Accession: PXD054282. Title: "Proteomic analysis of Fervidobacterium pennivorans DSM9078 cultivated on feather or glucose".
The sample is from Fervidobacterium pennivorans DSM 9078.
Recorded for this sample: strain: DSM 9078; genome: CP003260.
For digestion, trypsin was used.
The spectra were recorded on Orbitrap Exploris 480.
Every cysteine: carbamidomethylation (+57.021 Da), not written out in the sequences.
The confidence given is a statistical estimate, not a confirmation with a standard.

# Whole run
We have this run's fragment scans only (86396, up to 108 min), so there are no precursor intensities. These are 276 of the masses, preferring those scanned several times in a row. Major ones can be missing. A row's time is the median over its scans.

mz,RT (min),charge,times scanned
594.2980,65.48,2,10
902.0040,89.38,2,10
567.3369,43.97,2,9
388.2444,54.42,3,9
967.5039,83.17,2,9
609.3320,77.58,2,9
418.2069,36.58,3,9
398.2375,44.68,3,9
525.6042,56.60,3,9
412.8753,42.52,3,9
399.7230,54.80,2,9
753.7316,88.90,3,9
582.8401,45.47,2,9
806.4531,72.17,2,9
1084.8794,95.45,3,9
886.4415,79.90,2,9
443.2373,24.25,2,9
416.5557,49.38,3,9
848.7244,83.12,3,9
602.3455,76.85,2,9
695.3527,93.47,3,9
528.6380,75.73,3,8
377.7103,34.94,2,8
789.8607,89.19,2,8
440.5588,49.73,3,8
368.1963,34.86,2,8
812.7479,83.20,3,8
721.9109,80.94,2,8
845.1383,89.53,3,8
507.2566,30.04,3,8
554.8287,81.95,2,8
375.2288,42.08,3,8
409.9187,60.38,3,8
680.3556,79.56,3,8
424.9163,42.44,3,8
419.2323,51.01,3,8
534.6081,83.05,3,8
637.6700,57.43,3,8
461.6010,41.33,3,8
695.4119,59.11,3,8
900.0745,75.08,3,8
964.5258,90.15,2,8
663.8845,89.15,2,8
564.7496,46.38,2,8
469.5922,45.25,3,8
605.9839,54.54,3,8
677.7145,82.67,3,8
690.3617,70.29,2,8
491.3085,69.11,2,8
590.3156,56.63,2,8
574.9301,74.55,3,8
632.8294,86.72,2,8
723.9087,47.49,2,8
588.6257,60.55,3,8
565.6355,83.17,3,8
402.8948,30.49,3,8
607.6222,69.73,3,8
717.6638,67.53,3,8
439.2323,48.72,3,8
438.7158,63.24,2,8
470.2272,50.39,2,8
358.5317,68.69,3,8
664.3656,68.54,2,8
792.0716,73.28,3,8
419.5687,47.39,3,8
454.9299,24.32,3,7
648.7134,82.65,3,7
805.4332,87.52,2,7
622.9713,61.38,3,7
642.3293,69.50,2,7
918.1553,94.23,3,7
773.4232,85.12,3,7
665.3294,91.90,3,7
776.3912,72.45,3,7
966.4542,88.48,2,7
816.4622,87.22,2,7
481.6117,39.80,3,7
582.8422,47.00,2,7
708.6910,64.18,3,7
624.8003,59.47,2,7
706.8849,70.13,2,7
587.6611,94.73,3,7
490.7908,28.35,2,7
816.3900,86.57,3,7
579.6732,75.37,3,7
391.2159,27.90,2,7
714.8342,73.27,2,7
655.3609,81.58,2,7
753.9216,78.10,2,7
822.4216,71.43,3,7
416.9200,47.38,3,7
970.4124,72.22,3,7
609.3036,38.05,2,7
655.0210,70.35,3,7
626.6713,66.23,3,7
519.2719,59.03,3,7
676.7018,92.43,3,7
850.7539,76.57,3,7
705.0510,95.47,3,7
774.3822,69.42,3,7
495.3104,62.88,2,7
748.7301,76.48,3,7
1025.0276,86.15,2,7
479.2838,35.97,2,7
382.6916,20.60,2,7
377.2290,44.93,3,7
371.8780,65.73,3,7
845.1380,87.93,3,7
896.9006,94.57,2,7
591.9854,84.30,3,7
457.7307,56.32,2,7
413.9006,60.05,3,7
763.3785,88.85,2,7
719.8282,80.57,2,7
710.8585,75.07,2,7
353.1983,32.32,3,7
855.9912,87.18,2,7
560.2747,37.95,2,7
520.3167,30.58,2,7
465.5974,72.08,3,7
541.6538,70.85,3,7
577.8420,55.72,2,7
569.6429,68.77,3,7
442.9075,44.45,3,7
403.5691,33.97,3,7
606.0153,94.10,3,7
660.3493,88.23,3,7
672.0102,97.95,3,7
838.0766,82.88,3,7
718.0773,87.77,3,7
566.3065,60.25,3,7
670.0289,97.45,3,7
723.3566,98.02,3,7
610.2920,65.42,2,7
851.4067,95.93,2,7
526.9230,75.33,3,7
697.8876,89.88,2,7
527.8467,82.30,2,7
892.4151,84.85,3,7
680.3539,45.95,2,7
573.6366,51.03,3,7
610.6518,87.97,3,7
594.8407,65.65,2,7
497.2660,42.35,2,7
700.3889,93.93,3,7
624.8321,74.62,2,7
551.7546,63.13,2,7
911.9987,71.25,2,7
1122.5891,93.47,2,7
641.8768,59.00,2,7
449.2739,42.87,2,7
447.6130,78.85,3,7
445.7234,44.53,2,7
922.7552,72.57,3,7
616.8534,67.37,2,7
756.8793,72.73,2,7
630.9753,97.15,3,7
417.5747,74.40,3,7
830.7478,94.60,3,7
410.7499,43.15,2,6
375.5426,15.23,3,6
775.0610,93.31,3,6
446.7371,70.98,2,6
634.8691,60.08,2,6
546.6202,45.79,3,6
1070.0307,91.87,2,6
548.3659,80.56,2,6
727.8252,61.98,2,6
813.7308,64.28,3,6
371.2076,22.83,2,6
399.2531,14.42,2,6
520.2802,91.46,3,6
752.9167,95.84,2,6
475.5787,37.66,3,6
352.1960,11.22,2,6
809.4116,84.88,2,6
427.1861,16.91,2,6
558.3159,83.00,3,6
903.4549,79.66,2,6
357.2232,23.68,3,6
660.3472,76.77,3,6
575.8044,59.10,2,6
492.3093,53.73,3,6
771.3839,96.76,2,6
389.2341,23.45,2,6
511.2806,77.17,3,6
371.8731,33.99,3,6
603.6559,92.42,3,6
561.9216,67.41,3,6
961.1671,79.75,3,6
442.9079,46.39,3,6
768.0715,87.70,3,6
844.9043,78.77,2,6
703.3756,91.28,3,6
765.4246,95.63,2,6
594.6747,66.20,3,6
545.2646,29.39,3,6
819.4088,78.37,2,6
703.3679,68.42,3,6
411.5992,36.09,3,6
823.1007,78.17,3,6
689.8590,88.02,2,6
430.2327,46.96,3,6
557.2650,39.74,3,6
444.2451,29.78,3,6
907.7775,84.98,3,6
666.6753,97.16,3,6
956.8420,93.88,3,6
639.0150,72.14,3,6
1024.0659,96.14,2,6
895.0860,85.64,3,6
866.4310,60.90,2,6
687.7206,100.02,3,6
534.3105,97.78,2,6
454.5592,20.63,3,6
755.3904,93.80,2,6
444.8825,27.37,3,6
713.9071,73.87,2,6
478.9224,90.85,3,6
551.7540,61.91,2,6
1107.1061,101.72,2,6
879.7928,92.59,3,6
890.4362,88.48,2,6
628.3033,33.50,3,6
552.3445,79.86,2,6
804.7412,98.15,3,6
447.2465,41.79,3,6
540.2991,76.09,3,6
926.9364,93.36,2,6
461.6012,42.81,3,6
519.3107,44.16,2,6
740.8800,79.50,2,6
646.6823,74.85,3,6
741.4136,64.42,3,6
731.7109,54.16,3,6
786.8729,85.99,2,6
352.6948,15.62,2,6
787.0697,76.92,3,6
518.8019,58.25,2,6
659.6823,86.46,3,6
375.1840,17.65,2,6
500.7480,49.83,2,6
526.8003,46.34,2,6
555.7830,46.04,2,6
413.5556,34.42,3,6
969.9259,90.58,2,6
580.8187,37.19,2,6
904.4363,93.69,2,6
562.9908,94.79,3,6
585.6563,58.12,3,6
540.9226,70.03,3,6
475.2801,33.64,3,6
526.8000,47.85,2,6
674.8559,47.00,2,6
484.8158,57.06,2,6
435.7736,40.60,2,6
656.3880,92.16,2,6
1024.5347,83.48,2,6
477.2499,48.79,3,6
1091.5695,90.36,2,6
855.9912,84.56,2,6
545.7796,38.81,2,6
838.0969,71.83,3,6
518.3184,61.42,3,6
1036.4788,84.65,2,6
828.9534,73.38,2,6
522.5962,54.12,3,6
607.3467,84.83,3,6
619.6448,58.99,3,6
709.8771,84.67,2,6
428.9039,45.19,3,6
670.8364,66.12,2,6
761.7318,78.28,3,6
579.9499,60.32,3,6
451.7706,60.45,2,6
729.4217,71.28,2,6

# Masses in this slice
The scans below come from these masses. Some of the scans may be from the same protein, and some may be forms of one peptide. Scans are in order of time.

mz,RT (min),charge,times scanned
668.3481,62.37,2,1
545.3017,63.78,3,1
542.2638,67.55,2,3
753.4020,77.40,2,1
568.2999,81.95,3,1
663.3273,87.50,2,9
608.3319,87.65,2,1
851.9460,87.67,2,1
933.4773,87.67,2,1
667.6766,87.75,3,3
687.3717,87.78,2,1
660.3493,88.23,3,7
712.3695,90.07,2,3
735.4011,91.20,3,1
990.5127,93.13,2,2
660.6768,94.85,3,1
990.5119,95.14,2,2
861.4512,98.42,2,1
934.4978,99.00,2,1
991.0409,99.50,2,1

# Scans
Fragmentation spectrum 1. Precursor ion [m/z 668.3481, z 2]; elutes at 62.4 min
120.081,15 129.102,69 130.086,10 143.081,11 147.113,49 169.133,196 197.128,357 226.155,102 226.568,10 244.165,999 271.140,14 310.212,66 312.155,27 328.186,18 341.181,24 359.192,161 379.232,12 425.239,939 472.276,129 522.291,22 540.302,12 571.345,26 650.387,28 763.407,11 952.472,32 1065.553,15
Peak labels: y8+ 952.472, y9+ 1065.553, b3+ 271.140, b2+ 143.081, y6-NH3+ 763.407
Candidates, best first:
  AAQIGDTDYLLR: low, 50%
  anything else: low, 50%
Source protein: Uncharacterized protein (Ferpe_1916, H9UEM2), if the peptide is right

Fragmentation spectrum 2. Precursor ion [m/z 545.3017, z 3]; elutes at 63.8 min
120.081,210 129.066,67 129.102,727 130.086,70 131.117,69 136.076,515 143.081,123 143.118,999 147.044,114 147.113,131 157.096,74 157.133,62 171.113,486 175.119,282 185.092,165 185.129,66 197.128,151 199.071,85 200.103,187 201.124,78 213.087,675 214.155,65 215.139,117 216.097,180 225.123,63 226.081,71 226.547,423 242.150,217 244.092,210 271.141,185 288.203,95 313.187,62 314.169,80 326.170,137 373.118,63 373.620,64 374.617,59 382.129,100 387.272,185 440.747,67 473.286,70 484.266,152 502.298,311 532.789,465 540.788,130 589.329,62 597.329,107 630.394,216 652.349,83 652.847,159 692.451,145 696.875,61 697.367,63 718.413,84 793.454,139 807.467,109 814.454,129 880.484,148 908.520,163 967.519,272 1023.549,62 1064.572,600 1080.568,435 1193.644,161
Peak labels: a2+ 143.118, y1-H2O+ 129.102, Y immonium 136.076, b2+ 171.113, y9+ 1080.568, b3+ 242.150, int AAQ 271.141, y7+ 908.520, y10+ 1193.644, y11-NH3++ 652.847, y5+ 692.451, y1+ 147.113, y9++ 540.788, y6+ 807.467, y10++ 597.329, y11-H2O++ 652.349, y1-NH3+ 130.086, a3+ 214.155, b4+ 313.187, y8+ 1023.549, y12++ 696.875
Candidates, best first:
  GLAAQIGDTDYLLRK: high, 99%
Source protein: Uncharacterized protein (Ferpe_1916, H9UEM2)

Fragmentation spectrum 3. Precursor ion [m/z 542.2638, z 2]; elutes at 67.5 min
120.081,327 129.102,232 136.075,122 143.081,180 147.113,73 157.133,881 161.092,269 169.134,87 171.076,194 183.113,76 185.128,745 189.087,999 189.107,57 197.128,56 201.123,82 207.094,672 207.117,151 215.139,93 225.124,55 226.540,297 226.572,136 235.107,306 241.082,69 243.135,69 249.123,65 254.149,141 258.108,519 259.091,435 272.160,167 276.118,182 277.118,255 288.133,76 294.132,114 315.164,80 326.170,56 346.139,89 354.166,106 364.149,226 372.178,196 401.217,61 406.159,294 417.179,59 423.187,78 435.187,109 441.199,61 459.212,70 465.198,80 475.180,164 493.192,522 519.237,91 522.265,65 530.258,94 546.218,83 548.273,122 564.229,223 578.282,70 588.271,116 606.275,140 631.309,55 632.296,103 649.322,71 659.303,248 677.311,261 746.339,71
Peak labels: y2-H2O+ 189.087, a2+ 157.133, b2+ 185.128, y2+ 207.094, int SFEE 493.192, int EE 259.091, F immonium 120.081, int SF 235.107, int FEE 406.159, b6+ 677.311, int FE 277.118, b6-H2O+ 659.303, int SFE 364.149, int EEI 372.178, y3-H2O+ 276.118, b3+ 272.160, b3-H2O+ 254.149, b5+ 548.273, y3+ 294.132, int ASFE 435.187, int EEI-H2O 354.166, b5-H2O+ 530.258, int EI-CO 215.139, int SFE-H2O 346.139, int IS 201.123, int IS-H2O 183.113, a6+ 649.322, int EE-H2O 241.082, int EI 243.135, int FE-CO 249.123, b4-H2O+ 401.217, int EI-H2O 225.124
Candidates, best first:
  LASFEEISTS: high, 99%
Source protein: Uncharacterized protein (Ferpe_1916, H9UEM2)

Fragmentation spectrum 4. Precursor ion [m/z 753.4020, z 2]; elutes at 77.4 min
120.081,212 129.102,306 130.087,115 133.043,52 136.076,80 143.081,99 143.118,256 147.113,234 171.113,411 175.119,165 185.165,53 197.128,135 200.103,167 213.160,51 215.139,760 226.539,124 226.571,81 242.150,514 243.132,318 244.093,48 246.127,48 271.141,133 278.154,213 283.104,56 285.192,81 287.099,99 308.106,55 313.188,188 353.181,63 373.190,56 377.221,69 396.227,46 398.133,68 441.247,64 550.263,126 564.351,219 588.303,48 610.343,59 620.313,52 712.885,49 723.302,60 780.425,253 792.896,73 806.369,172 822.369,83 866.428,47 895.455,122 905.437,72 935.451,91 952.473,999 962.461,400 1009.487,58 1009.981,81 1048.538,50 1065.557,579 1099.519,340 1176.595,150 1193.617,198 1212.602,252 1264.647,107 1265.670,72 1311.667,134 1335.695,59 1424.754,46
Against scan 2, the neutral mass is about 128.09 Da lighter. Recurring here: scan 2's b2+, b3+ and b4+. Moved by the same mass: scan 2's y5+ to 564.351 (y4+ here), y7+ to 780.425 (y6+ here), y8+ to 895.455 (y7+ here), y9+ to 952.473 (y8+ here), y10+ to 1065.557 (y9+ here).
Peak labels: y8+ 952.473, y9+ 1065.557, b3+ 242.150, b2+ 171.113, a2+ 143.118, y6+ 780.425, y4+ 564.351, y10+ 1193.617, b4+ 313.188, int AQ 200.103, y1+ 175.119, y10-NH3+ 1176.595, int AAQ 271.141, y7+ 895.455, y11+ 1264.647, int AA 143.081, y8-NH3+ 935.451, a4+ 285.192, Y immonium 136.076, b5+ 441.247, y12+ 1335.695, y9-NH3+ 1048.538, y10-H2O++ 588.303
Candidates, best first:
  GLAAQIGDTDYLLR: high, 99%
Source protein: Uncharacterized protein (Ferpe_1916, H9UEM2)

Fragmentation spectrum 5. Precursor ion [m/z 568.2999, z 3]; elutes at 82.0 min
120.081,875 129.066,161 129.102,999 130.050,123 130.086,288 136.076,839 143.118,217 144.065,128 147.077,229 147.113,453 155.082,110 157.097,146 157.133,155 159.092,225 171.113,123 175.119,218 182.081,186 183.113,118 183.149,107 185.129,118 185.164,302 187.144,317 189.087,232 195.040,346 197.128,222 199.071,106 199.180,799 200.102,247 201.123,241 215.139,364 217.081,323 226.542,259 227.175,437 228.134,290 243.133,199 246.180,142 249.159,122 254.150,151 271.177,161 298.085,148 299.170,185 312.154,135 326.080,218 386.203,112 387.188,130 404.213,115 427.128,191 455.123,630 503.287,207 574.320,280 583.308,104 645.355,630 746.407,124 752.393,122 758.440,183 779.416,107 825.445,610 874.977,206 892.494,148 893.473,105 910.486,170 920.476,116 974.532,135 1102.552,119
Peak labels: y1-H2O+ 129.102, y6+ 645.355, y1+ 147.113, b2+ 217.081, y1-NH3+ 130.086, y5+ 574.320, a2+ 189.087, y4+ 503.287, int AVQ 299.170, y7+ 758.440, b3-H2O+ 312.154, b4+ 387.188, y3+ 404.213, y3-H2O+ 386.203, b2-H2O+ 199.071, b6-H2O+ 583.308
Candidates, best first:
  DTLGTLSEQIAAVQEK: high, 99%
Source protein: Uncharacterized protein (Ferpe_1916, H9UEM2)

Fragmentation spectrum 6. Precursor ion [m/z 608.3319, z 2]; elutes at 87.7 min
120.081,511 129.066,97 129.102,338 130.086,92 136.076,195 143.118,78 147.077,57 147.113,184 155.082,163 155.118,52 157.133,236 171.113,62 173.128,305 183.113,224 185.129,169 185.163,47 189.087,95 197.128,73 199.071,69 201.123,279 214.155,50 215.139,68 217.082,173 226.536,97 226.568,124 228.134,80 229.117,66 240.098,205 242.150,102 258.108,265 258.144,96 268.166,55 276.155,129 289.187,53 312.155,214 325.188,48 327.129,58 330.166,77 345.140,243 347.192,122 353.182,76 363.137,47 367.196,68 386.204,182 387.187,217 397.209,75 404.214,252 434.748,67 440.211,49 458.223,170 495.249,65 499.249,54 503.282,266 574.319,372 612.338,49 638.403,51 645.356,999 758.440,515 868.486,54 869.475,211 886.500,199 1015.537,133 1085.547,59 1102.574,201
Against scan 5, the neutral mass is about 487.23 Da lighter. Shared peaks include scan 5's y1+, y3+, y4+, y5+, y6+ and y7+.
Peak labels: y6+ 645.356, y7+ 758.440, y5+ 574.319, y1-H2O+ 129.102, a2+ 173.128, b2+ 201.123, y4+ 503.282, int EQ 258.108, y3+ 404.214, int SEQ 345.140, int IA-CO 157.133, b2-H2O+ 183.113, y3-NH3+ 387.187, b3-H2O+ 312.155, y8-NH3+ 869.475, int EQ-H2O 240.098, y10+ 1102.574, y8+ 886.500, y1+ 147.113, y3-H2O+ 386.204, int SE 217.082, b4+ 458.223, int IA 185.129, y9+ 1015.537, y2+ 276.155, int QI 242.150, y2-H2O+ 258.144, int SE-CO 189.087, y1-NH3+ 130.086, int VQ 228.134, int AV-CO 143.118, b3+ 330.166, int SE-H2O 199.071, y8-H2O++ 434.748, int AV 171.113, y10-NH3+ 1085.547, int SEQ-H2O 327.129, y8-H2O+ 868.486, int QI-CO 214.155, b4-H2O+ 440.211
Candidates, best first:
  LSEQIAAVQEK: high, 99%
Source protein: Uncharacterized protein (Ferpe_1916, H9UEM2)

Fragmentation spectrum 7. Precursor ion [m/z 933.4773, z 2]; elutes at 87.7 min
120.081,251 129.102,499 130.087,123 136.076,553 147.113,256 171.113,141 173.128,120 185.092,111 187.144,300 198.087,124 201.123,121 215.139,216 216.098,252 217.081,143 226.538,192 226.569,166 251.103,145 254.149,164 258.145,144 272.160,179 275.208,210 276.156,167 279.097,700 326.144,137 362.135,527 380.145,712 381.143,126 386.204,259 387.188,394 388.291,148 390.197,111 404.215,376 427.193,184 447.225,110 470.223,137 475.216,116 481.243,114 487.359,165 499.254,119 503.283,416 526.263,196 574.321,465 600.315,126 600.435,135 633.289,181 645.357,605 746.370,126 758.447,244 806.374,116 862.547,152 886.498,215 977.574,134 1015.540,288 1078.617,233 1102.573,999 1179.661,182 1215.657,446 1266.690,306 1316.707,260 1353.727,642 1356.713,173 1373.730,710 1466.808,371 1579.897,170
Compared with scan 5, the neutral mass is about 163.06 Da heavier. The peaks in common include that scan's y1+, y3+, y4+, y5+, y6+ and y7+. Shifted by that mass: scan 5's b2+ to 380.145 (b3+ here).
Peak labels: y10+ 1102.573, b3+ 380.145, y13+ 1373.730, b2+ 279.097, y6+ 645.357, Y immonium 136.076, b3-H2O+ 362.135, y1-H2O+ 129.102, y5+ 574.321, y11+ 1215.657, y4+ 503.283, y3-NH3+ 387.188, y3+ 404.215, int TL-CO 187.144, y9+ 1015.540, y12+ 1316.707, y3-H2O+ 386.204, y1+ 147.113, y7+ 758.447, int TL 215.139, y8+ 886.498, b6-H2O+ 633.289, int TLG 272.160, y2+ 276.156, int TLG-H2O 254.149, a2+ 251.103, y2-H2O+ 258.145, int DT 217.081, int LG 171.113, b7-H2O+ 746.370, y1-NH3+ 130.087, int LS 201.123, int LS-CO 173.128, b4-H2O+ 475.216
Candidates, best first:
  YDTLGTLSEQIAAVQEK: high, 99%
Source protein: Uncharacterized protein (Ferpe_1916, H9UEM2)

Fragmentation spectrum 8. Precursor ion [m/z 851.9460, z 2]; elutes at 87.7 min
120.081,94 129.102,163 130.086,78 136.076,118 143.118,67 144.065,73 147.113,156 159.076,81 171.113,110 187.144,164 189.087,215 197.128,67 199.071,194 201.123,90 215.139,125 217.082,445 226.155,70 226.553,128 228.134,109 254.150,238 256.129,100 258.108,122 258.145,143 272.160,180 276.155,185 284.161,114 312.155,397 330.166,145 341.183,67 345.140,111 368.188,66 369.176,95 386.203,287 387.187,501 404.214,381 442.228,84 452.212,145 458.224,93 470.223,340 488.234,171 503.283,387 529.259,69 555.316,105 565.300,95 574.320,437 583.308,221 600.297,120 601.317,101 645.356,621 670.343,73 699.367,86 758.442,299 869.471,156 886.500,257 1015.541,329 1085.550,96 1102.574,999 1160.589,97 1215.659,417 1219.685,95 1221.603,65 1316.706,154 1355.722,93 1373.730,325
The same neutral mass as scan 5, in a different charge state, but 6 min later. Shared peaks include scan 5's b2+, b4+, y1+, y3+, y4+, y5+, y6+ and y7+.
Peak labels: y10+ 1102.574, y6+ 645.356, b4+ 387.187, b2+ 217.082, y5+ 574.320, y11+ 1215.659, b3-H2O+ 312.155, y4+ 503.283, y3+ 404.214, b5-H2O+ 470.223, y9+ 1015.541, y13+ 1373.730, y7+ 758.442, y3-H2O+ 386.203, y8+ 886.500, int TLG-H2O 254.150, b6-H2O+ 583.308, a2+ 189.087, b2-H2O+ 199.071, y2+ 276.155, int TLG 272.160, b5+ 488.234, int TL-CO 187.144, y1-H2O+ 129.102, y1+ 147.113, y8-NH3+ 869.471, y12+ 1316.706, b3+ 330.166, y2-H2O+ 258.145, int TL 215.139, int EQ 258.108, int SEQ 345.140, int LG 171.113, int VQ 228.134, b6+ 601.317, y10-NH3+ 1085.550, b4-H2O+ 369.176, int LSEQ 458.224, y13-H2O+ 1355.722, int LS 201.123, int EQIA 442.228, int GT 159.076, y1-NH3+ 130.086, b7-H2O+ 670.343, int TL-H2O 197.128, int LG-CO 143.118
Candidates, best first:
  DTLGTLSEQIAAVQEK: high, 99%
Source protein: Uncharacterized protein (Ferpe_1916, H9UEM2)

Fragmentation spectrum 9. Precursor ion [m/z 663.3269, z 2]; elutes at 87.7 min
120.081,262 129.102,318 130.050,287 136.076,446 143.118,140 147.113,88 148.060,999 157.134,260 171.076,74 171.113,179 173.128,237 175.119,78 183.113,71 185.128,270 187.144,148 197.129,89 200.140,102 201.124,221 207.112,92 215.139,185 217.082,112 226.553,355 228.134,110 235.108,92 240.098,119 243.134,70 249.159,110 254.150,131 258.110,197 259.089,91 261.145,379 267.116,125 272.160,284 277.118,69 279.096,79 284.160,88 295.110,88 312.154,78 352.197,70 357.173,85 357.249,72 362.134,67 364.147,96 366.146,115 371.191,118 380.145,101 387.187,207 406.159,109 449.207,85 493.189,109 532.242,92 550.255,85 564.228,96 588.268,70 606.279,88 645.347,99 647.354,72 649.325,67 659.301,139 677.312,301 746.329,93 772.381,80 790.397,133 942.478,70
Relative to scan 3, this peptide measures about 242.13 Da heavier. The peaks in common include scan 3's b2+, b3+ and b6+. Shifted by that mass: scan 3's b5+ to 790.397 (b7+ here).
Peak labels: y1+ 148.060, y2+ 261.145, b6+ 677.312, y1-H2O+ 130.050, b3+ 272.160, b2+ 185.128, F immonium 120.081, a2+ 157.134, b6-H2O+ 659.301, b7+ 790.397, b3-H2O+ 254.150, int SFEE 493.189, int FEE 406.159, int SFE 364.147, b7-H2O+ 772.381, y2-H2O+ 243.134
Candidates, best first:
  LASFEEISTSIE: high, 99%
Source protein: Uncharacterized protein (Ferpe_1916, H9UEM2)

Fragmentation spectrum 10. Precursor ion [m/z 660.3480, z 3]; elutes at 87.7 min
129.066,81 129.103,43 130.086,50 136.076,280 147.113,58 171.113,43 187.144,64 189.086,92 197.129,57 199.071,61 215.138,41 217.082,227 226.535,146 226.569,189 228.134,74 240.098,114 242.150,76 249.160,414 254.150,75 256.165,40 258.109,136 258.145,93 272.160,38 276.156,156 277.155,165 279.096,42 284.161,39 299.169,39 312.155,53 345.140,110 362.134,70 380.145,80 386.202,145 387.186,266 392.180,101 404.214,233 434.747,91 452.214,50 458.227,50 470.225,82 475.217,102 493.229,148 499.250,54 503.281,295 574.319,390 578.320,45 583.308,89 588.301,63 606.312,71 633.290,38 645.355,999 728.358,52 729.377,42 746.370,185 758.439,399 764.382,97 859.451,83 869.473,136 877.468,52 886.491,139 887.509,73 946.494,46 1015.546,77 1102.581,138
Against scan 7, this peptide measures about 113.08 Da heavier. Shared peaks include that scan's y3+, y4+, y5+, y6+, y7+, y8+, y9+ and y10+. Shifted by that mass: scan 7's b2+ to 392.180 (b3+ here), b3+ to 493.229 (b4+ here).
Peak labels: y6+ 645.355, a2+ 249.160, y7+ 758.439, y5+ 574.319, y4+ 503.281, Y immonium 136.076, y3-NH3+ 387.186, y3+ 404.214, int DT 217.082, b7-H2O+ 746.370, b2+ 277.155, y2+ 276.156, b4+ 493.229, y3-H2O+ 386.202, y8+ 886.491, y10+ 1102.581, int EQ 258.109, y8-NH3+ 869.473, int EQ-H2O 240.098, int SEQ 345.140, b4-H2O+ 475.217, b3+ 392.180, b7+ 764.382, y2-H2O+ 258.145, int DT-CO 189.086, y8-H2O++ 434.747, b8-H2O+ 859.451, int YDT 380.145, y9+ 1015.546, int QI 242.150, int TLG-H2O 254.150, int VQ 228.134, b5+ 606.312, int YDT-H2O 362.134, int TL-CO 187.144, b5-H2O+ 588.301, int DT-H2O 199.071, y1+ 147.113, int TL-H2O 197.129, b8+ 877.468, y1-NH3+ 130.086, int LSEQ 458.227, b9-H2O+ 946.494, a5+ 578.320, y1-H2O+ 129.103, int LG 171.113, int YD 279.096, int TL 215.138, int IAA 256.165, int AVQ 299.169, int TLG 272.160
Candidates, best first:
  IYDTLGTLSEQIAAVQEK: high, 99%
Source protein: Uncharacterized protein (Ferpe_1916, H9UEM2)

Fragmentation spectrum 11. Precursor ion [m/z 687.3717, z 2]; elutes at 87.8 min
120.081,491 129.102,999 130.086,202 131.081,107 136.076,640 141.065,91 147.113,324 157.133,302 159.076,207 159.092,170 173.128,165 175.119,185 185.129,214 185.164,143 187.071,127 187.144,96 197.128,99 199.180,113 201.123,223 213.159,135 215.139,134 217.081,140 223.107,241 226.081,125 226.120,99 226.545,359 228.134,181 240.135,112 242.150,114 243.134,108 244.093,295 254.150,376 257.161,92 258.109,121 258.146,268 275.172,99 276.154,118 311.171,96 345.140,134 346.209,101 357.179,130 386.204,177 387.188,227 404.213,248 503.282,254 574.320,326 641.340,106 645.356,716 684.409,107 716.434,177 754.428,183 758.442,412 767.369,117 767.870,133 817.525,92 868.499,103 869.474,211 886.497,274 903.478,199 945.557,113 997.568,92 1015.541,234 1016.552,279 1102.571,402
Against scan 6, the neutral mass is about 158.08 Da heavier. Shared peaks include that scan's y3+, y4+, y5+, y6+, y7+, y8+, y9+ and y10+.
Peak labels: y1-H2O+ 129.102, y6+ 645.356, y7+ 758.442, y10+ 1102.571, b3-H2O+ 254.150, y5+ 574.320, y1+ 147.113, y9+ isotope 1016.552, y8+ 886.497, y2-H2O+ 258.146, y4+ 503.282, y3+ 404.213, y9+ 1015.541, y3-NH3+ 387.188, y8-NH3+ 869.474, b2+ 159.076, y1-NH3+ 130.086, y3-H2O+ 386.204, int SEQ 345.140, int VQE 357.179, y2+ 276.154, int AAV 242.150, a2+ 131.081, b2-H2O+ 141.065
Candidates, best first:
  GTLSEQIAAVQEK: fairly high, 90%
Source protein: Uncharacterized protein (Ferpe_1916, H9UEM2)

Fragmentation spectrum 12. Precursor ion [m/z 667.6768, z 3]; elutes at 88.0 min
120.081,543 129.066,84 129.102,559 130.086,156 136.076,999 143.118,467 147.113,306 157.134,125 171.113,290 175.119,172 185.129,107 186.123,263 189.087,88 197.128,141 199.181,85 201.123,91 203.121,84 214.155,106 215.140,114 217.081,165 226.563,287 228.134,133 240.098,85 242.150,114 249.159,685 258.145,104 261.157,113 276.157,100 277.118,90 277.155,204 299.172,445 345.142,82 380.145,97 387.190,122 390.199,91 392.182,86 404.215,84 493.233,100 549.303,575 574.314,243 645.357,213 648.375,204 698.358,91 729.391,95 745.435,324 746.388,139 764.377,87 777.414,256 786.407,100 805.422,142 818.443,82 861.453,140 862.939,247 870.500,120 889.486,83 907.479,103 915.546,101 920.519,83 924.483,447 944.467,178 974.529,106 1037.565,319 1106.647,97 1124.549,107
Compared with scan 10, this peptide measures about 21.99 Da heavier. Recurring here: scan 10's b3+, b4+, b7+, y1+, y2+, y3+, y5+ and y6+. Moved by the same mass: scan 10's y10+ to 1124.549.
Peak labels: Y immonium 136.076, a2+ 249.159, y1-H2O+ 129.102, int AVQ 299.172, y1+ 147.113, y16++ 862.939, y5+ 574.314, y6+ 645.357, b2+ 277.155, y17++ 944.467, y1-NH3+ 130.086, y15++ 805.422, y14-NH3++ 746.388, y3-NH3+ 387.190, int AAV 242.150, y10+ 1124.549, y2-H2O+ 258.145, y2+ 276.157, b4+ 493.233, int YDT 380.145, y13++ 698.358, b7+ 764.377, b3+ 392.182, y3+ 404.215
Candidates, best first:
  IYDTLGTLSEQIAAVQEK + a sodium ion in place of a proton (+21.982 Da) (site open): fairly high, 90%
Source protein: Uncharacterized protein (Ferpe_1916, H9UEM2)

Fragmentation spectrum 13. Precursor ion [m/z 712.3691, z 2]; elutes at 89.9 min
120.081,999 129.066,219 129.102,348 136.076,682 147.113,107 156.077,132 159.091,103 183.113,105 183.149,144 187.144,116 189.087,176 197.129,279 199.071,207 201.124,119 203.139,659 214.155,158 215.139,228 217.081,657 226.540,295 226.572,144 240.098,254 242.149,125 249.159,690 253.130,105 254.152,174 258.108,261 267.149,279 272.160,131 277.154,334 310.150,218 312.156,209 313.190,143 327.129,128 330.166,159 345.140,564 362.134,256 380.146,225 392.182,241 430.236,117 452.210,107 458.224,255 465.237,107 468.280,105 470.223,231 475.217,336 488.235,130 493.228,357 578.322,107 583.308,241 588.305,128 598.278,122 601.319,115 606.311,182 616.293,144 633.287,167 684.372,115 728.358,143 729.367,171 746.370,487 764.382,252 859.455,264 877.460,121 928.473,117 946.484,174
Relative to scan 10, this peptide measures about 555.30 Da lighter. The peaks in common include scan 10's b2+, b3+, b4+, b5+, b7+ and b8+. Moved by the same mass: scan 10's y7+ to 203.139 (y2+ here).
Peak labels: a2+ 249.159, Y immonium 136.076, y2+ 203.139, int SEQ 345.140, b7-H2O+ 746.370, b4+ 493.228, b4-H2O+ 475.217, b2+ 277.154, b8-H2O+ 859.455, int YDT-H2O 362.134, int LSEQ 458.224, b7+ 764.382, b3+ 392.182, int YDT 380.146, int DTL-H2O 312.156, b5+ 606.311, b9-H2O+ 946.484, int TLG-H2O 254.152, int DTL 330.166, int TLG 272.160, int SEQ-H2O 327.129, b5-H2O+ 588.305, b8+ 877.460, a4+ 465.237, a5+ 578.322
Candidates, best first:
  IYDTLGTLSEQIA: high, 99%
Source protein: Uncharacterized protein (Ferpe_1916, H9UEM2)

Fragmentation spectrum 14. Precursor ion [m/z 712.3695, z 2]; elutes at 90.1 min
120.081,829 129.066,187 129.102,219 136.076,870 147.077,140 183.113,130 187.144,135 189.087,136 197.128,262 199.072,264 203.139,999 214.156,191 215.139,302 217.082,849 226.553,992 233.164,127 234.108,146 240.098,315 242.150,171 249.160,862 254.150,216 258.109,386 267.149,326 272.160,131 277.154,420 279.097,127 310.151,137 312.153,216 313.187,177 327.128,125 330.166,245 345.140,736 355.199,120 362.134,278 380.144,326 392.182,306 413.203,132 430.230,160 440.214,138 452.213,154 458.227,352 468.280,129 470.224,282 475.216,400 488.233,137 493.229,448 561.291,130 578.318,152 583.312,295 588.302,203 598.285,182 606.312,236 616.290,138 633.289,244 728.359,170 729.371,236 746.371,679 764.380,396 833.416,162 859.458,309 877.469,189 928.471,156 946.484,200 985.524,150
The same precursor as scan 13 and at about the same time. Recurring here: that scan's b2+, b3+, b4+, b5+, b7+, b8+ and y2+.
Peak labels: y2+ 203.139, Y immonium 136.076, a2+ 249.160, int SEQ 345.140, b7-H2O+ 746.371, b4+ 493.229, b2+ 277.154, b4-H2O+ 475.216, b7+ 764.380, int LSEQ 458.227, int YDT 380.144, b8-H2O+ 859.458, b3+ 392.182, int YDT-H2O 362.134, int DTL 330.166, b5+ 606.312, int TLG-H2O 254.150, int DTL-H2O 312.153, b5-H2O+ 588.302, b9-H2O+ 946.484, b8+ 877.469, y3-H2O+ 313.187, a5+ 578.318, int TLG 272.160, int SEQ-H2O 327.128
Candidates, best first:
  IYDTLGTLSEQIA: high, 99%
Source protein: Uncharacterized protein (Ferpe_1916, H9UEM2)

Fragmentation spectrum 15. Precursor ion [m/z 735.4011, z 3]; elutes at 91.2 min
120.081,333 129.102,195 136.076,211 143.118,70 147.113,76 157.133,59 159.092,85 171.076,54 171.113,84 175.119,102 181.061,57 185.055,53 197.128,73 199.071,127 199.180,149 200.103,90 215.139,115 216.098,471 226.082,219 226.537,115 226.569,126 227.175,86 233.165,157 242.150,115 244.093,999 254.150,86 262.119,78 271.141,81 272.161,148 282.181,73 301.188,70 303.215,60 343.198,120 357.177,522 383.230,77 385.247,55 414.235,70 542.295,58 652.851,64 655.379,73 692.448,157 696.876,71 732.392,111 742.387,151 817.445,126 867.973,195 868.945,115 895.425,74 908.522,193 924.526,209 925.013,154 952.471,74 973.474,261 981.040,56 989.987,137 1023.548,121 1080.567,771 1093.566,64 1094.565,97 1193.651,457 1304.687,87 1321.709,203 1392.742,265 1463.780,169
Against scan 2, this peptide measures about 570.30 Da heavier. Recurring here: scan 2's y1+, y5+, y7+, y8+, y9+, y10+ and y12++.
Peak labels: b2+ 244.093, y9+ 1080.567, b3+ 357.177, a2+ 216.098, y10+ 1193.651, y12+ 1392.742, b2-H2O+ 226.082, Y immonium 136.076, y17++ 924.526, y11+ 1321.709, y16++ 867.973, y1-H2O+ 129.102, y7+ 908.522, y13+ 1463.780, y5+ 692.448, int IL-CO 199.180, int LTG 272.161, y15++ 817.445, y8+ 1023.548, int TGLA 343.198, int LT 215.139, int QI 242.150, y13++ 732.392, int AQ 200.103, y11-NH3+ 1304.687, int LTG-H2O 254.150, int IL 227.175, int GL 171.113, int AAQ 271.141, y1+ 147.113, int LT-H2O 197.128, y12++ 696.876, int GL-CO 143.118, y11-NH3++ 652.851, y2+ 303.215, int ILTG 385.247
Candidates, best first:
  NEILTGLAAQIGDTDYLLRK: high, 99%
Source protein: Uncharacterized protein (Ferpe_1916, H9UEM2)

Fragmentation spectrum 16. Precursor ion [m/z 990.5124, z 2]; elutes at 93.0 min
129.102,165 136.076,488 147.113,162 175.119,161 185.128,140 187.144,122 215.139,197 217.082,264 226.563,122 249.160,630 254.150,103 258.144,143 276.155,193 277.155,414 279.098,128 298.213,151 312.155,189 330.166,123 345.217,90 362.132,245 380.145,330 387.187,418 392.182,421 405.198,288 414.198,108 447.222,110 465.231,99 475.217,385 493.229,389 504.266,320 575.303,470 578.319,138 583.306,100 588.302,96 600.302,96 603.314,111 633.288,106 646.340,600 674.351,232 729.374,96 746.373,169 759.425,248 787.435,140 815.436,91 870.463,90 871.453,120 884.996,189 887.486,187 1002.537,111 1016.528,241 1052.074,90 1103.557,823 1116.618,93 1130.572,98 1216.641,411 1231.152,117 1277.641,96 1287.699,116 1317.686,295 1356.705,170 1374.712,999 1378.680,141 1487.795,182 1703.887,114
Relative to scan 10, this peptide measures about 0.99 Da heavier. The peaks in common include scan 10's b2+, b3+, b4+, y1+ and y2+. Moved by the same mass: scan 10's y3+ to 405.198, y4+ to 504.266, y5+ to 575.303, y6+ to 646.340, y7+ to 759.425.
Peak labels: y13+ 1374.712, y10+ 1103.557, a2+ 249.160, y6+ 646.340, Y immonium 136.076, y5+ 575.303, b3+ 392.182, y3-H2O+ 387.187, b2+ 277.155, y11+ 1216.641, b4+ 493.229, b4-H2O+ 475.217, int YDT 380.145, y4+ 504.266, y12+ 1317.686, y3+ 405.198, int DT 217.082, y7+ 759.425, int YDT-H2O 362.132, y9+ 1016.528, int TL 215.139, y2+ 276.155, int DTL-H2O 312.155, y8+ 887.486, y14+ 1487.795, y13-H2O+ 1356.705, b7-H2O+ 746.373, y1-H2O+ 129.102, y1+ 147.113, y2-H2O+ 258.144, int IA 185.128, int YD 279.098, int DTL 330.166, int TL-CO 187.144, a4+ 465.231, b5-H2O+ 588.302, y8-NH3+ 870.463
Candidates, best first:
  IYDTLGTLSEQIAAVQ(+0.98)EK: high, 99%
Source protein: Uncharacterized protein (Ferpe_1916, H9UEM2)

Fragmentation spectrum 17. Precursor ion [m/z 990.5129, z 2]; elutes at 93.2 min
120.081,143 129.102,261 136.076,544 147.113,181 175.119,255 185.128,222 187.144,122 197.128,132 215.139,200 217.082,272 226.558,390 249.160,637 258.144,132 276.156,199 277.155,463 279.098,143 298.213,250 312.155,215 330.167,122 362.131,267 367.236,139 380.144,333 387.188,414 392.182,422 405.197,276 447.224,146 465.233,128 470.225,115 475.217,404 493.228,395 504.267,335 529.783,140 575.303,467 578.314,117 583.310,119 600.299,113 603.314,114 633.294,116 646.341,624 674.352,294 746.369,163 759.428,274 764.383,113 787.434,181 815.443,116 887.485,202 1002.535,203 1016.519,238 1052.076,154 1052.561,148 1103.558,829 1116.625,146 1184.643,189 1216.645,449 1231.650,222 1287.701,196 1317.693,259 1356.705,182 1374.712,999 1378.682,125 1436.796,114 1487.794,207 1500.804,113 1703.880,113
Same precursor as scan 16 and at about the same time. Shared peaks include that scan's y7+, y8+, y9+, y10+, y11+, y12+, y13+ and y14+.
Peak labels: y13+ 1374.712, y10+ 1103.558, a2+ 249.160, y6+ 646.341, Y immonium 136.076, y5+ 575.303, b2+ 277.155, y11+ 1216.645, b3+ 392.182, y3-H2O+ 387.188, b4-H2O+ 475.217, b4+ 493.228, y4+ 504.267, int YDT 380.144, y3+ 405.197, y7+ 759.428, int DT 217.082, y1-H2O+ 129.102, y12+ 1317.693, y9+ 1016.519, int IA 185.128, int DTL-H2O 312.155, y14+ 1487.794, y8+ 887.485, int TL 215.139, y2+ 276.156, y13-H2O+ 1356.705, y1+ 147.113, b7-H2O+ 746.369, int YD 279.098, int TL-H2O 197.128, y2-H2O+ 258.144, a4+ 465.233, int TL-CO 187.144, int DTL 330.167, b7+ 764.383, y16+ 1703.880
Candidates, best first:
  IYDTLGTLSEQIAAVQ(+0.98)EK: high, 99%
Source protein: Uncharacterized protein (Ferpe_1916, H9UEM2)

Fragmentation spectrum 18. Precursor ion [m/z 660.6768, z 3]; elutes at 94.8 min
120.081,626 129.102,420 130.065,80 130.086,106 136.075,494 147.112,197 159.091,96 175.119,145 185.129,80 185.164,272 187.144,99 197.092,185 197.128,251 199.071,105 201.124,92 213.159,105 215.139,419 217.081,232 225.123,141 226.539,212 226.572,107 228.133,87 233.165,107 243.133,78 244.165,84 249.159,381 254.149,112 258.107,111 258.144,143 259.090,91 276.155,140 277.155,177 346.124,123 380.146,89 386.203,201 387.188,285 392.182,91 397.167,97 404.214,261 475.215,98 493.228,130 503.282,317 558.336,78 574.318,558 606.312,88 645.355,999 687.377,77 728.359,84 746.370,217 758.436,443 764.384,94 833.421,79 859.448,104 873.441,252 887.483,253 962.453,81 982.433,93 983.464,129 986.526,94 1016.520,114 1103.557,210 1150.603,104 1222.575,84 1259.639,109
Same neutral mass as scan 16, at another charge, but 2 min later. A modification may sit on another residue here, which would move the fragments between the two sites. Shared peaks include that scan's b2+, b3+, b4+, y1+, y2+, y8+, y9+ and y10+.
Peak labels: y6+ 645.355, y5+ 574.318, Y immonium 136.075, y7+ 758.436, y1-H2O+ 129.102, int TL 215.139, a2+ 249.159, y4+ 503.282, y3-NH3+ 387.188, y3+ 404.214, y8+ 887.483, int TL-H2O 197.128, int DT 217.081, b7-H2O+ 746.370, y10+ 1103.557, y3-H2O+ 386.203, y1+ 147.112, b2+ 277.155, y2-H2O+ 258.144, y2+ 276.155, b4+ 493.228, int SEQ(+0.98) 346.124, y9+ 1016.520, int QE 258.107, y1-NH3+ 130.086, int DT-H2O 199.071, b8-H2O+ 859.448, int TL-CO 187.144, b4-H2O+ 475.215, b7+ 764.384, int LS 201.124, b3+ 392.182, int EQ(+0.98) 259.090, int YDT 380.146, b5+ 606.312, int VQ 228.133, b11+ 1222.575, int IA 185.129, int Q(+0.98)I 243.133
Candidates, best first:
  IYDTLGTLSEQ(+0.98)IAAVQEK: high, 99%
Source protein: Uncharacterized protein (Ferpe_1916, H9UEM2)

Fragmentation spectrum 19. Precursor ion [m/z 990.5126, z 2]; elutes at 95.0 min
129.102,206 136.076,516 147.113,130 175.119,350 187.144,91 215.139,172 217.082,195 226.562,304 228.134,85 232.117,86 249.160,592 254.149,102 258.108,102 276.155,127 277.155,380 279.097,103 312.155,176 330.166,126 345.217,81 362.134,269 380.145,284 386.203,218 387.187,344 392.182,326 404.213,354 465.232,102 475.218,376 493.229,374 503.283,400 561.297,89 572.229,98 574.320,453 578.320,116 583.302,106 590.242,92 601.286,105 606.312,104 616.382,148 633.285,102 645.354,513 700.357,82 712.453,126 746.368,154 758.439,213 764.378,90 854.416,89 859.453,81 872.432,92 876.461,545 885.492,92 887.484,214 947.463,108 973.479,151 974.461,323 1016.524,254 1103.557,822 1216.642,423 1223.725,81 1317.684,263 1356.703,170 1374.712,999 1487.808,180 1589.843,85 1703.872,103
Same precursor as scan 16, but 2 min later. A modification may sit on another residue here, which would move the fragments between the two sites. Shared peaks include that scan's y2+, y8+, y9+, y10+, y11+, y12+, y13+ and y14+.
Peak labels: y13+ 1374.712, y10+ 1103.557, a2+ 249.160, Y immonium 136.076, y6+ 645.354, y5+ 574.320, y11+ 1216.642, y4+ 503.283, b2+ 277.155, b4-H2O+ 475.218, b4+ 493.229, y3+ 404.213, y3-NH3+ 387.187, b3+ 392.182, int YDT 380.145, int YDT-H2O 362.134, y12+ 1317.684, y9+ 1016.524, y3-H2O+ 386.203, y8+ 887.484, y7+ 758.439, y1-H2O+ 129.102, int DT 217.082, y14+ 1487.808, int DTL-H2O 312.155, int TL 215.139, y13-H2O+ 1356.703, b7-H2O+ 746.368, y1+ 147.113, y2+ 276.155, int DTL 330.166, a5+ 578.320, b5+ 606.312, y16+ 1703.872, int YD 279.097, a4+ 465.232, int QE 258.108, int TL-CO 187.144, b7+ 764.378, int VQ 228.134, b8-H2O+ 859.453
Candidates, best first:
  IYDTLGTLSEQ(+0.98)IAAVQEK: high, 99%
Source protein: Uncharacterized protein (Ferpe_1916, H9UEM2)

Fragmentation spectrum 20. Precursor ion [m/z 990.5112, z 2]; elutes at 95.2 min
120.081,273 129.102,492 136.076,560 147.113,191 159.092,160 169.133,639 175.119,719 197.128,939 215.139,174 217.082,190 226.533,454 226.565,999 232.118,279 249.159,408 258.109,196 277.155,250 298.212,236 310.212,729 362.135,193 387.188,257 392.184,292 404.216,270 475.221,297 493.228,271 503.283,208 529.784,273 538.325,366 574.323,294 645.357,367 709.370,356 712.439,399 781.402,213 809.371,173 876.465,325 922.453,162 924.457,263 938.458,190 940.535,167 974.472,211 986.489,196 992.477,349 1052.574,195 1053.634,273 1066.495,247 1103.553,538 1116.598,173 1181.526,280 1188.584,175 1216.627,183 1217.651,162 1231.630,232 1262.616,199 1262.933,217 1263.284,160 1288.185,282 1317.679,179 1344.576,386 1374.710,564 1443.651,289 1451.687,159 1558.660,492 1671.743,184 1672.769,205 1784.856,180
Same neutral mass as scan 18, in a different charge state and at about the same time. Shared peaks include scan 18's b3+, b4+, y1+, y3+, y4+, y5+, y6+ and y10+.
Peak labels: y13+ 1374.710, Y immonium 136.076, y10+ 1103.553, y1-H2O+ 129.102, a2+ 249.159, y6+ 645.357, b4-H2O+ 475.221, y5+ 574.323, b3+ 392.184, b4+ 493.228, y3+ 404.216, y3-NH3+ 387.188, b2+ 277.155, y4+ 503.283, y1+ 147.113, y11+ 1216.627, y12+ 1317.679
Candidates, best first:
  IYDTLGTLSEQ(+0.98)IAAVQEK: fairly high, 90%
Source protein: Uncharacterized protein (Ferpe_1916, H9UEM2)

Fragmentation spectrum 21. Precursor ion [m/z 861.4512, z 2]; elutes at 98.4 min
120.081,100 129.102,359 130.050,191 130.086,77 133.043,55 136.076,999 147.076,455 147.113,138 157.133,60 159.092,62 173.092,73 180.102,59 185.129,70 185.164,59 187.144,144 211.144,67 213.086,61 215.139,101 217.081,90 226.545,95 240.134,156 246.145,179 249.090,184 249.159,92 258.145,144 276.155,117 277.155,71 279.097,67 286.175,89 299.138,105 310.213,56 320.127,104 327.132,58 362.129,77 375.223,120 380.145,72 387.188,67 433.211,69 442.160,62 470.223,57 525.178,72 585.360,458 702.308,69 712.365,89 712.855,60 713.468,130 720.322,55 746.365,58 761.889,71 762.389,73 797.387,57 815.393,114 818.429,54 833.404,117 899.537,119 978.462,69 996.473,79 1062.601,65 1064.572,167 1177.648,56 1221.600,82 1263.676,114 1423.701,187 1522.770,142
Relative to scan 10, the neutral mass is about 257.13 Da lighter. Shared peaks include scan 10's b2+. Shifted by that mass: that scan's y3+ to 147.076 (y1+ here), y4+ to 246.145 (y2+ here).
Peak labels: Y immonium 136.076, y1+ 147.076, y1-NH3+ 130.050, y2+ 246.145, a2+ 249.159, b11+ 1221.600, int YDT 380.145, b2+ 277.155, int DTLG 387.188, b7-H2O+ 746.365
Candidates, best first:
  IYDTLGTLSEQIAAVQ: medium, 70%
  anything else: very low, 30%
Source protein: Uncharacterized protein (Ferpe_1916, H9UEM2), if the peptide is right

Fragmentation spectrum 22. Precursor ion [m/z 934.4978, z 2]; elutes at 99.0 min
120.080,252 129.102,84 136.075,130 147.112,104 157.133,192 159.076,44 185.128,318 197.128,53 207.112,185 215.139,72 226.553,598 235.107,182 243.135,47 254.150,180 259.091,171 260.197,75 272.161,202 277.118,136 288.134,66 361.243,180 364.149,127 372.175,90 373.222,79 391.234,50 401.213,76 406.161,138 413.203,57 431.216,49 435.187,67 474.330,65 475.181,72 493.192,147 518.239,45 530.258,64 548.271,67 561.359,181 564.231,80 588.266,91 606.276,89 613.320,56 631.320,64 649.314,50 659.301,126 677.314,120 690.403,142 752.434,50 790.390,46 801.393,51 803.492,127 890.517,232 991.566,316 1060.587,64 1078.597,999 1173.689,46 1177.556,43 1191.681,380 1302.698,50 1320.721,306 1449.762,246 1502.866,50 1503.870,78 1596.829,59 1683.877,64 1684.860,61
Relative to scan 9, this peptide measures about 542.34 Da heavier. The peaks in common include that scan's b2+, b3+, b6+ and b7+. Moved by the same mass: scan 9's y1+ to 690.403 (y6+ here), y2+ to 803.492 (y7+ here).
Peak labels: y10+ 1078.597, y11+ 1191.681, b2+ 185.128, y9+ 991.566, y12+ 1320.721, F immonium 120.080, y13+ 1449.762, y8+ 890.517, b3+ 272.161, a2+ 157.133, int SF-CO 207.112, int SF 235.107, y5+ 561.359, b3-H2O+ 254.150, y3+ 361.243, int EE 259.091, int SFEE 493.192, y6+ 690.403, int FEE 406.161, int FE 277.118, int SFE 364.149, y7+ 803.492, b6-H2O+ 659.301, b6+ 677.314, y1+ 147.112, int EEI 372.175, y1-H2O+ 129.102, b4-H2O+ 401.213, y2+ 260.197, int LT 215.139, b5+ 548.271, int ASFE 435.187, y4+ 474.330, y15+ 1683.877, b5-H2O+ 530.258, y10-H2O+ 1060.587, y14+ 1596.829, int LT-H2O 197.128, a6+ 649.314, int EIST 431.216, int EI 243.135, b7+ 790.390, int AS 159.076
Candidates, best first:
  LASFEEISTSIESLTLK: high, 99%
Source protein: Uncharacterized protein (Ferpe_1916, H9UEM2)

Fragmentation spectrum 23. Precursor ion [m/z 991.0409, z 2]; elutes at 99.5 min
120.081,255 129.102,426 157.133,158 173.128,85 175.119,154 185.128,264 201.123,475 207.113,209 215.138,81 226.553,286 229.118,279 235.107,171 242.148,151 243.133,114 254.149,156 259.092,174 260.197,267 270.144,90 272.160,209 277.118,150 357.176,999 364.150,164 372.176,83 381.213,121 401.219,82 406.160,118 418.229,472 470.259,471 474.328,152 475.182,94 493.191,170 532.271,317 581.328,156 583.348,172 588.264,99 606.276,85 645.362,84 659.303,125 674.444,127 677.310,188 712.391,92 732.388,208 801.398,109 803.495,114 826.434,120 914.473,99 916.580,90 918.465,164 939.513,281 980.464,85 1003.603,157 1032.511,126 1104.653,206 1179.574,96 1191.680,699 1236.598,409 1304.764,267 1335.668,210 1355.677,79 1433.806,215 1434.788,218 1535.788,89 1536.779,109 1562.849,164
Relative to scan 22, the neutral mass is about 113.09 Da heavier. The peaks in common include scan 22's b2+, b3+ and b6+. Moved by the same mass: scan 22's y1+ to 260.197 (y2+ here), y3+ to 474.328 (y4+ here), y5+ to 674.444 (y6+ here), y8+ to 1003.603 (y9+ here), y9+ to 1104.653 (y10+ here).
Peak labels: y11+ 1191.680, y2+ 260.197, y12+ 1304.764, b2+ 185.128, F immonium 120.081, y13+ 1433.806, b3+ 272.160, y10+ 1104.653, b6+ 677.310, int SFEE 493.191, y14+ 1562.849, int SFE 364.150, a2+ 157.133, y9+ 1003.603, b3-H2O+ 254.149, y4+ 474.328, y6+ 674.444, b6-H2O+ 659.303, int FEE 406.160, int EEI 372.176, b4-H2O+ 401.219
Candidates, best first:
  LASFEEISTSIESLTLKL: high, 99%
Source protein: Uncharacterized protein (Ferpe_1916, H9UEM2)

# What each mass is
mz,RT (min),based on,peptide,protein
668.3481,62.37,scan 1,AAQIGDTDYLLR (uncertain),"Uncharacterized protein (H9UEM2), if the peptide is right"
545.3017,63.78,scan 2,GLAAQIGDTDYLLRK,Uncharacterized protein (H9UEM2)
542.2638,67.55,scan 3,LASFEEISTS,Uncharacterized protein (H9UEM2)
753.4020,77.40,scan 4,GLAAQIGDTDYLLR,Uncharacterized protein (H9UEM2)
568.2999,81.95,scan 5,DTLGTLSEQIAAVQEK,Uncharacterized protein (H9UEM2)
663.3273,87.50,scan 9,LASFEEISTSIE,Uncharacterized protein (H9UEM2)
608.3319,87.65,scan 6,LSEQIAAVQEK,Uncharacterized protein (H9UEM2)
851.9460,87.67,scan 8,DTLGTLSEQIAAVQEK,Uncharacterized protein (H9UEM2)
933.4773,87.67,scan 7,YDTLGTLSEQIAAVQEK,Uncharacterized protein (H9UEM2)
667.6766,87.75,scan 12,IYDTLGTLSEQIAAVQEK + a sodium ion in place of a proton (+21.982 Da) (site open),Uncharacterized protein (H9UEM2)
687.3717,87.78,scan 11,GTLSEQIAAVQEK,Uncharacterized protein (H9UEM2)
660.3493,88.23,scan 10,IYDTLGTLSEQIAAVQEK,Uncharacterized protein (H9UEM2)
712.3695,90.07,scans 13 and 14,IYDTLGTLSEQIA,Uncharacterized protein (H9UEM2)
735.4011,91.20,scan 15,NEILTGLAAQIGDTDYLLRK,Uncharacterized protein (H9UEM2)
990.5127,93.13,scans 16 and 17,IYDTLGTLSEQIAAVQ(+0.98)EK,Uncharacterized protein (H9UEM2)
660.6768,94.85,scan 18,IYDTLGTLSEQ(+0.98)IAAVQEK,Uncharacterized protein (H9UEM2)
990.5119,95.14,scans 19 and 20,IYDTLGTLSEQ(+0.98)IAAVQEK,Uncharacterized protein (H9UEM2)
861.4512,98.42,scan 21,IYDTLGTLSEQIAAVQ (uncertain),"Uncharacterized protein (H9UEM2), if the peptide is right"
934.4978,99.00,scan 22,LASFEEISTSIESLTLK,Uncharacterized protein (H9UEM2)
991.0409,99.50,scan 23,LASFEEISTSIESLTLKL,Uncharacterized protein (H9UEM2)

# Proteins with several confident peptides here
- Scans 2, 3, 4, 5, 6, 7, 8, 9, 10, 11, 12, 13, 14, 15, 16, 17, 18, 19, 20, 22 and 23: 13 peptides of Uncharacterized protein (Ferpe_1916, H9UEM2). These scans cover residues 148-183 and 224-243 of its 302 residues. Scans 1 and 21 may belong here too.